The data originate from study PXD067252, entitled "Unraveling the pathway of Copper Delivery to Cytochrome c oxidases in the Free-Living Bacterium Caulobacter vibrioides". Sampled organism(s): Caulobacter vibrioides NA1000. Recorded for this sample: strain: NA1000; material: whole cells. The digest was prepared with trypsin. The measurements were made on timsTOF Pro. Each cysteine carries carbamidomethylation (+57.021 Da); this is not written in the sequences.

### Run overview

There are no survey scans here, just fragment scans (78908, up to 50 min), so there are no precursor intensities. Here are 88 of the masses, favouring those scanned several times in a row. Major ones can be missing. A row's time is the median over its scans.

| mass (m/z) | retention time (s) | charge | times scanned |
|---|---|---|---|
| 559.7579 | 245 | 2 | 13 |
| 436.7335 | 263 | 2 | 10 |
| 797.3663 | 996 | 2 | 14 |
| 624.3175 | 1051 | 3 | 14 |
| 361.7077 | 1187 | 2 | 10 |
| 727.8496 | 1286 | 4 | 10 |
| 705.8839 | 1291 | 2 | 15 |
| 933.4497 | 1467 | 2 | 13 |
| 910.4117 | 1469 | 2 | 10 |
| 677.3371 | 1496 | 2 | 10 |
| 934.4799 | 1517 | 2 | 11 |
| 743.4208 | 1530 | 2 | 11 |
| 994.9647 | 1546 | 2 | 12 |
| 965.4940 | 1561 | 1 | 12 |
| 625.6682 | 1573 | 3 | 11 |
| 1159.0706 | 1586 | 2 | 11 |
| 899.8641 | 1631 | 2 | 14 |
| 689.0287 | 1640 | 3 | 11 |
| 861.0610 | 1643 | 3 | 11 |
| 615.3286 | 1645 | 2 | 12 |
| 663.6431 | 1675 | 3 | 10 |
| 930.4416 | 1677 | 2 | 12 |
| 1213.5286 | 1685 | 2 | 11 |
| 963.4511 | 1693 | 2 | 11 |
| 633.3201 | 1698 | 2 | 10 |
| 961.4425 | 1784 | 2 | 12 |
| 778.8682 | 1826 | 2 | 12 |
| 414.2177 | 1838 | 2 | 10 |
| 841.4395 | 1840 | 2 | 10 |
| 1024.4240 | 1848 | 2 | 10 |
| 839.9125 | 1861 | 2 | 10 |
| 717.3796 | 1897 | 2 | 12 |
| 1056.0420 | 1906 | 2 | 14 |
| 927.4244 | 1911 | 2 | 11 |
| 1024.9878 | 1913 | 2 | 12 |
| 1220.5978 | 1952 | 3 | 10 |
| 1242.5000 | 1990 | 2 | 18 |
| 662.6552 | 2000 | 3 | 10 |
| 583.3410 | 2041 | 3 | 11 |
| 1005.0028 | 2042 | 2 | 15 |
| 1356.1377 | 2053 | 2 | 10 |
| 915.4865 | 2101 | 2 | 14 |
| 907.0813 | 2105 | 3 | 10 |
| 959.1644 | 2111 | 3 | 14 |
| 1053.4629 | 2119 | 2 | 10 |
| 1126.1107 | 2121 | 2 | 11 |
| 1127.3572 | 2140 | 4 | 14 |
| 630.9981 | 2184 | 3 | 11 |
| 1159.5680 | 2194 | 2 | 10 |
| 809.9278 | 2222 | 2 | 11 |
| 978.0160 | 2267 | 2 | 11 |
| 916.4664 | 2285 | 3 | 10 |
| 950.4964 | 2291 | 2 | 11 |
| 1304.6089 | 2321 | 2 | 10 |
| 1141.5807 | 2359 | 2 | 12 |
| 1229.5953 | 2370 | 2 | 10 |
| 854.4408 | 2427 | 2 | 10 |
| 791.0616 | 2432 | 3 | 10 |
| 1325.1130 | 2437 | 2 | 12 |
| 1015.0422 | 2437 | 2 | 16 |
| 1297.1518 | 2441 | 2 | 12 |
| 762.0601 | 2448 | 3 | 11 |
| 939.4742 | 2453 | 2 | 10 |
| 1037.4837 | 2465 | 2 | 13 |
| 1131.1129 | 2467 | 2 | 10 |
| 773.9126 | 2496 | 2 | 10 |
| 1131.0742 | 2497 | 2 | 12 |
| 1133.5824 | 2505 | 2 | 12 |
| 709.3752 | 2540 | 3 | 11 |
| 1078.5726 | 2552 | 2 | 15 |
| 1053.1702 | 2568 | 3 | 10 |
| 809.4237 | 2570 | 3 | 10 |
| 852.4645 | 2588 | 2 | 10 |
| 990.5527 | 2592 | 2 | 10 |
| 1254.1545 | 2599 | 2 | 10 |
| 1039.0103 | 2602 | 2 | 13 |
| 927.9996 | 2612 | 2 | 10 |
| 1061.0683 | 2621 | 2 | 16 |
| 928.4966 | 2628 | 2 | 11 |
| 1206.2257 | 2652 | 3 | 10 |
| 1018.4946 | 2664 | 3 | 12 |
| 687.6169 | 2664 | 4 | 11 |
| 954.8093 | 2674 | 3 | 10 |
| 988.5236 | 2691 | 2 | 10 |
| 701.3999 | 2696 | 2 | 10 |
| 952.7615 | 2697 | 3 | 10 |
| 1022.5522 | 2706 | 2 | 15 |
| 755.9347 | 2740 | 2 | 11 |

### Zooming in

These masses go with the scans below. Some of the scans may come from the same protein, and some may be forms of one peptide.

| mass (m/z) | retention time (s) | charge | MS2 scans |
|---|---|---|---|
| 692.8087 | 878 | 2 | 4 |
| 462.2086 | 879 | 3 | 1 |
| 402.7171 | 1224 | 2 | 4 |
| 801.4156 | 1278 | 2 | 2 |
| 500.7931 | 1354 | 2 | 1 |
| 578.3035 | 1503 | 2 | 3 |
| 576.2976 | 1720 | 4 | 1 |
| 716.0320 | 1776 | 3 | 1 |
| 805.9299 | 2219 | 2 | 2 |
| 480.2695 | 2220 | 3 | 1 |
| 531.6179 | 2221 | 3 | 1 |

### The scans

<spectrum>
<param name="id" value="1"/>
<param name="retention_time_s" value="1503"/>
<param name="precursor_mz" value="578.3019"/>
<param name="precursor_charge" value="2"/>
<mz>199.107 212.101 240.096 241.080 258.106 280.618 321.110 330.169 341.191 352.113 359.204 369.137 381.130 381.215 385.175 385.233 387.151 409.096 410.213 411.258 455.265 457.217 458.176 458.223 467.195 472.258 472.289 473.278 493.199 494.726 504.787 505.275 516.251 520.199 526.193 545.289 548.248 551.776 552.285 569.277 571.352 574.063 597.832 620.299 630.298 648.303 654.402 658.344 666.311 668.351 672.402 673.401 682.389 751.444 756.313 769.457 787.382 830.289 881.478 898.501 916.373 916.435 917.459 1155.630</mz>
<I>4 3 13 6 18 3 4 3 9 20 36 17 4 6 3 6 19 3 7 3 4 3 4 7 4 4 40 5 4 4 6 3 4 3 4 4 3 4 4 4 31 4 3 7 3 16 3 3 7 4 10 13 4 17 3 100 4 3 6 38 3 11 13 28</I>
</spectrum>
Top candidate: EQEPTVLPSR (confident)
Assigned peaks: y3 +PSR 359.204; y4 +L 472.289; y5 +V 571.352; y6 +T 672.402; y7 +P 769.457; y7++ 385.233; y8 +E 898.501; b2 +EQ 258.106; b3 +E 387.151; y3-H2O 341.191; y4-NH3 455.265; y7-H2O 751.444; y8-NH3 881.478; y9-NH3++ 505.275; b2-H2O 240.096; b2-NH3 241.080; b3-H2O 369.137; b6-H2O 666.311; internal PT 199.107; internal PTVL 411.258

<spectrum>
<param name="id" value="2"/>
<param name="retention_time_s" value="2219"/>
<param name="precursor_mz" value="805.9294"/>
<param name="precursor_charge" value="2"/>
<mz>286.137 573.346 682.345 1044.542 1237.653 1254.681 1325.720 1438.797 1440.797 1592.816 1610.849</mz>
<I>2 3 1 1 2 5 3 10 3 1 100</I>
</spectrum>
Top candidate: GDIAPINIEDELRR (probable)
Assigned peaks: y4 573.346; y8 1044.542; y10 +PI 1254.681; y11 +A 1325.720; y12 +I 1438.797; b3 +GDI 286.137; y10-NH3 1237.653; precursor 1610.849

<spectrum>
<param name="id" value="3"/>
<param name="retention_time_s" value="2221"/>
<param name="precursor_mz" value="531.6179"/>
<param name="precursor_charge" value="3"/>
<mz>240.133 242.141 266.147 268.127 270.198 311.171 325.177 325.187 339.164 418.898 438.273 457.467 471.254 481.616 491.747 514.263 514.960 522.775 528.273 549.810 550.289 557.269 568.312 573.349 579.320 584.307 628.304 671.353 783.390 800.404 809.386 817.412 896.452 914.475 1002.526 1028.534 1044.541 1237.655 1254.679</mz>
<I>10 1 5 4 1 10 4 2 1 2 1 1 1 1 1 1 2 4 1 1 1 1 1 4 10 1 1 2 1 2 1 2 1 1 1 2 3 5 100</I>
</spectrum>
Top candidate: GD[-18.0106]IAPINIEDELRR (possible)
Assigned peaks: y4 573.349; y6 +ED 817.412; y8 +NI 1044.541; y8++ 522.775; y9++ +I 579.320; y10 +P 1254.679; b3 +GD[-18.0106]I 268.127; b4 +A 339.164; y5-NH3 671.353; y6-NH3 800.404; y8-NH3++ 514.263; y10-NH3 1237.655; a3 240.133; a4 311.171; internal PIN 325.187; internal PINI 438.273

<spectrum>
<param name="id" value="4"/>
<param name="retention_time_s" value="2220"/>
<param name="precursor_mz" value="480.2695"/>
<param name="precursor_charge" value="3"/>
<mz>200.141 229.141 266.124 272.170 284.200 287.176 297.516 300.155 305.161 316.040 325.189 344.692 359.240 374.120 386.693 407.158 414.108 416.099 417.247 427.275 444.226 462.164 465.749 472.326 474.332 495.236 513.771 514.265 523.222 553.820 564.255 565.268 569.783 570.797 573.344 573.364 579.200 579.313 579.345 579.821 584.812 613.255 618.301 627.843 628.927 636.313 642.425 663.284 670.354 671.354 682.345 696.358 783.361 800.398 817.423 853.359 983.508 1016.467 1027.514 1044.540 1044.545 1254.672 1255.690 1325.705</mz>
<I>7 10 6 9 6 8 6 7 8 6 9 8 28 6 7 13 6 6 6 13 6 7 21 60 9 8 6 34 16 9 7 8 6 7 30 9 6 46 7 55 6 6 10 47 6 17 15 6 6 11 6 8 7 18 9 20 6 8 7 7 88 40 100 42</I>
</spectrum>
Compared with scan 2, this peptide measures about 172.06 Da lighter. The peaks in common include scan 2's y4, y8, y10 and y11.
Top candidate: IAPINIEDELRR (confident)
Assigned peaks: y4 573.344; y4++ 287.176; y5++ +D 344.692; y6 +E 817.423; y7++ +I 465.749; y8 +N 1044.545; y9++ +I 579.313; y10 +P 1254.672; y10++ 627.843; y11 +A 1325.705; y3-NH3 427.275; y5-H2O 670.354; y5-NH3 671.354; y6-NH3 800.398; y8-NH3 1027.514; y8-H2O++ 513.771; y8-NH3++ 514.265; y9-NH3++ 570.797; internal PIN 325.189; internal EDE 374.120

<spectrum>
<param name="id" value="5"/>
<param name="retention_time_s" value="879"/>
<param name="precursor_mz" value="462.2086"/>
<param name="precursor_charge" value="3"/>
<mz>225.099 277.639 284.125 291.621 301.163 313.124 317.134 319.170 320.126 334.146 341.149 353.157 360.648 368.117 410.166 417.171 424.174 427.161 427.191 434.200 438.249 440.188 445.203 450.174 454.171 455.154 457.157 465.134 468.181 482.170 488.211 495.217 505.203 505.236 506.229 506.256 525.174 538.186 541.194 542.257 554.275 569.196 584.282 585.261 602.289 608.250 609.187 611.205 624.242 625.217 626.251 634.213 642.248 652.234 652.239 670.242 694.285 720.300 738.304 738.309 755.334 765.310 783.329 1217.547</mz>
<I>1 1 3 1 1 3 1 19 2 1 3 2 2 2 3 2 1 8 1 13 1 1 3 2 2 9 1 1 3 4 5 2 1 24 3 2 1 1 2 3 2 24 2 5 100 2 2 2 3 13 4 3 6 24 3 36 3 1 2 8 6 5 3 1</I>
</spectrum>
Top candidate: SDDHNTIPADGSR (confident)
Assigned peaks: y3 +GSR 319.170; y4 +D 434.200; y5 +A 505.236; y6 +P 602.289; b4 455.154; b5 +N 569.196; b6 +T 670.242; b7 +I 783.329; y3-H2O 301.163; y4-NH3 417.171; y5-NH3 488.211; y6-H2O 584.282; y6-NH3 585.261; b6-H2O 652.234; b7-H2O 765.310; a4 427.161; a6 642.248; a7 755.334; internal PAD 284.125; internal PADG 341.149; internal HNT 353.157; internal DHNT 468.181

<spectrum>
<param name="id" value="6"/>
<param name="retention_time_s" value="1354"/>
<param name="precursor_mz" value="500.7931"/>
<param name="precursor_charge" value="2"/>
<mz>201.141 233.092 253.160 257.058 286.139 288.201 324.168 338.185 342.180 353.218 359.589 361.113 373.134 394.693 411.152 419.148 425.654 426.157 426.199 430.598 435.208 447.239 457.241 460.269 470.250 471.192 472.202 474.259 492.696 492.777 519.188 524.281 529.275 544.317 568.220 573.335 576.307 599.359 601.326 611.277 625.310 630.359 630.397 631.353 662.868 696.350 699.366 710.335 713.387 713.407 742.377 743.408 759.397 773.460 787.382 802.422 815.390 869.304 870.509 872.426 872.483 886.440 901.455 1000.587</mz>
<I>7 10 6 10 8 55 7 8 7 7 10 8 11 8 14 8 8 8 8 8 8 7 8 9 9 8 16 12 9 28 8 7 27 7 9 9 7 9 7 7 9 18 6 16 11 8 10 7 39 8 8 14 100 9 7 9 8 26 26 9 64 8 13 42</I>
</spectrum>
Top candidate: KIEGVADIR (confident)
Assigned peaks: y2 +IR 288.201; y4 +AD 474.259; y5 +V 573.335; y6 +G 630.359; y7 +E 759.397; y8 +I 872.483; b7 713.387; y4-NH3 457.241; y7-NH3 742.377; b3-H2O 353.218; b7-NH3 696.350; internal EGV 286.139

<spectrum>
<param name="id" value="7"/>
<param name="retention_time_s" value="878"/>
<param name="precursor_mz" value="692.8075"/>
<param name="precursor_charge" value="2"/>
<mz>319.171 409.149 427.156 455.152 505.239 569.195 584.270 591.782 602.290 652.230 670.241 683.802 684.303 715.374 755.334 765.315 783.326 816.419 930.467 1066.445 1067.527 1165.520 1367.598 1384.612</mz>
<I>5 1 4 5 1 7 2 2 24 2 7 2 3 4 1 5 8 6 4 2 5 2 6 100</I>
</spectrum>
The same neutral mass as scan 5, in a different charge state and at about the same time. Recurring here: scan 5's b4, b5, b6, b7, y3, y5 and y6.
Top candidate: SDDHNTIPADGSR (confident)
Assigned peaks: y3 +GSR 319.171; y5 +AD 505.239; y6 +P 602.290; y7 +I 715.374; y8 +T 816.419; y9 +N 930.467; y10 +H 1067.527; y11++ +D 591.782; b4 455.152; b5 +N 569.195; b6 +T 670.241; b7 +I 783.326; b10 +PAD 1066.445; y6-H2O 584.270; y11-NH3 1165.520; b6-H2O 652.230; b7-H2O 765.315; a4 427.156; a7 755.334; precursor-H2O++ 683.802; precursor-NH3++ 684.303; precursor 1384.612

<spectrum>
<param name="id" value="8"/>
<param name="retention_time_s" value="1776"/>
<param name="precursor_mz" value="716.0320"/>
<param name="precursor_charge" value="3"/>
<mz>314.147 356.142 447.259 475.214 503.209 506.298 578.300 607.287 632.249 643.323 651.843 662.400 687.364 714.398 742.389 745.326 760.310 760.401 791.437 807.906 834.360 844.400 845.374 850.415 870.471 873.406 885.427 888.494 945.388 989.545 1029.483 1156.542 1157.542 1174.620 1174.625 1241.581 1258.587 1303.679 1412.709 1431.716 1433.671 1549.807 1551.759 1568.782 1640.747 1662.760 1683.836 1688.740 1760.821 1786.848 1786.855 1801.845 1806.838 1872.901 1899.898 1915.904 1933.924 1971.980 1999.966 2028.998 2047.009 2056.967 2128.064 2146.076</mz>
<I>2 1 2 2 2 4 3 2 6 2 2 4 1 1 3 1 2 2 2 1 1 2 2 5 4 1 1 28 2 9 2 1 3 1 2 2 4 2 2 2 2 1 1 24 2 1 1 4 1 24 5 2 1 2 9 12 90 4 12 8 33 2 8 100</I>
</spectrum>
Top candidate: VLFSMHEQGQTPERPYVK (confident)
Assigned peaks: y4 506.298; y5 +R 662.400; y6 +E 791.437; y7 +P 888.494; y8 +T 989.545; y10 +GQ 1174.620; y11++ +Q 651.843; y12 +E 1431.716; y13 +H 1568.782; y14++ +M 850.415; y15 +S 1786.855; y16 +F 1933.924; y17 +L 2047.009; b4 447.259; b5 +M 578.300; b7 +HE 844.400; b9 +QG 1029.483; b10 +Q 1157.542; b11 +T 1258.587; b17 1999.966; y13-NH3 1551.759; y16-H2O 1915.904; y17-H2O 2028.998; a17 1971.980; precursor 2146.076; internal QGQ 314.147; internal SMH 356.142; internal FSMH 503.209; internal PERPY 643.323; internal PERPYV 742.389

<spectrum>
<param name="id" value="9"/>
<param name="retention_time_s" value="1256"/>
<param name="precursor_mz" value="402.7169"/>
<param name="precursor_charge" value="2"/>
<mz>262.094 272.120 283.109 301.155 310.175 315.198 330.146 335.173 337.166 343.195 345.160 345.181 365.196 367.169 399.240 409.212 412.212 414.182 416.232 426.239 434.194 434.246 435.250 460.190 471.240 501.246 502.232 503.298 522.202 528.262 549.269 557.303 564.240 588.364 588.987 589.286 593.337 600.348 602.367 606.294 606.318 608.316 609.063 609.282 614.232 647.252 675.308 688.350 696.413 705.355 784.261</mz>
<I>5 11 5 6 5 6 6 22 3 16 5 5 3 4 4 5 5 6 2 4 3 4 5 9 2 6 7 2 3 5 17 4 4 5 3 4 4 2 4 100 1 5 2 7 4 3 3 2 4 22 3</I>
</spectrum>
Top candidate: VVGDVMGK (confident)
Assigned peaks: y3 +MGK 335.173; y4 +V 434.246; y5 +D 549.269; y6 +G 606.294; y7 +V 705.355; y4-H2O 416.232

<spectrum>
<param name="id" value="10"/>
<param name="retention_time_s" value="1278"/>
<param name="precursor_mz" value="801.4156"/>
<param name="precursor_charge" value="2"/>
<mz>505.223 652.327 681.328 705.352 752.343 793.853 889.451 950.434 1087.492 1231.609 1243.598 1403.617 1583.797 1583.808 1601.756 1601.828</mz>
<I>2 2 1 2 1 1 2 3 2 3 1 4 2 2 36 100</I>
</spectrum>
Top candidate: KIEGVADIRDESNR (possible)
Assigned peaks: y7 889.451; y11 1231.609; b13-H2O++ 705.352; precursor 1601.828

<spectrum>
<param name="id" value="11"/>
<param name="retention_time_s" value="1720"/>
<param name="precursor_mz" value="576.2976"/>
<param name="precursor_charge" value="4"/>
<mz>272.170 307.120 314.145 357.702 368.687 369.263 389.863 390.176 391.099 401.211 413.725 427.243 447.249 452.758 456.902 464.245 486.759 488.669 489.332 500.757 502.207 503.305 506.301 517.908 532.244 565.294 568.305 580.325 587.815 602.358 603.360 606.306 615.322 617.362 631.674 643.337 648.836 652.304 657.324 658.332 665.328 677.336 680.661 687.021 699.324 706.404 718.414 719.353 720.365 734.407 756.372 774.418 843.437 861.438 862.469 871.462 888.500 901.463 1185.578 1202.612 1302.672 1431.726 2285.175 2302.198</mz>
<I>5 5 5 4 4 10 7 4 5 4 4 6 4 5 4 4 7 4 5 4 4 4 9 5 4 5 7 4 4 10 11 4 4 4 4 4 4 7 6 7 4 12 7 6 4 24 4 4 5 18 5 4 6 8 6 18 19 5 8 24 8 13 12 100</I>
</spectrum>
Against scan 8, this peptide measures about 156.09 Da heavier. Shared peaks include scan 8's y4, y7 and y12. Moved by the same mass: scan 8's b4 to 603.360 (b5 here), b9 to 1185.578 (b10 here).
Top candidate: RVLFSMHEQGQTPERPYVK (confident)
Assigned peaks: y4 506.301; y7 +PER 888.500; y10++ +GQT 587.815; y11 +Q 1302.672; y12 +E 1431.726; b3 +RVL 369.263; b5 +FS 603.360; b6 +M 734.407; b7 +H 871.462; b8++ +E 500.757; b10 +QG 1185.578; b11++ +Q 657.324; b13++ +TP 756.372; b18+++ 719.353; y6-NH3 774.418; y8-NH3++ 486.759; y11-NH3++ 643.337; b12-NH3++ 699.324; a6 706.404; internal QGQ 314.145

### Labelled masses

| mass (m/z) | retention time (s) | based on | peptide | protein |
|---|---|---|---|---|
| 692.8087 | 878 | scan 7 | SDDHNTIPADGSR | gyrA |
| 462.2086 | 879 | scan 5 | SDDHNTIPADGSR | gyrA |
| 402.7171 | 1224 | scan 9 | VVGDVMGK | gyrA |
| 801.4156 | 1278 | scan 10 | KIEGVADIRDESNR (uncertain) | gyrA, if the peptide is right |
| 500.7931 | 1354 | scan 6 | KIEGVADIR | gyrA |
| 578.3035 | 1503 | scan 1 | EQEPTVLPSR | gyrA |
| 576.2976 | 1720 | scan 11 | RVLFSMHEQGQTPERPYVK | gyrA |
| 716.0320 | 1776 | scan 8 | VLFSMHEQGQTPERPYVK | gyrA |
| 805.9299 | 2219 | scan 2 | GDIAPINIEDELRR | gyrA |
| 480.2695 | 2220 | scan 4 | IAPINIEDELRR | gyrA |
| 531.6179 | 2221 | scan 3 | GD[-18.0106]IAPINIEDELRR (only a guess) | gyrA, if the peptide is right |

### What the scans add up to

- Scans 1, 2, 4, 5, 6, 7, 8, 9 and 11: 8 peptides of DNA gyrase subunit A (gyrA, A0A0H3C8L4). These scans cover residues 2-28, 56-74, 78-85, 162-171 and 293-301 of its 919 residues. Scans 3 and 10 may belong here too.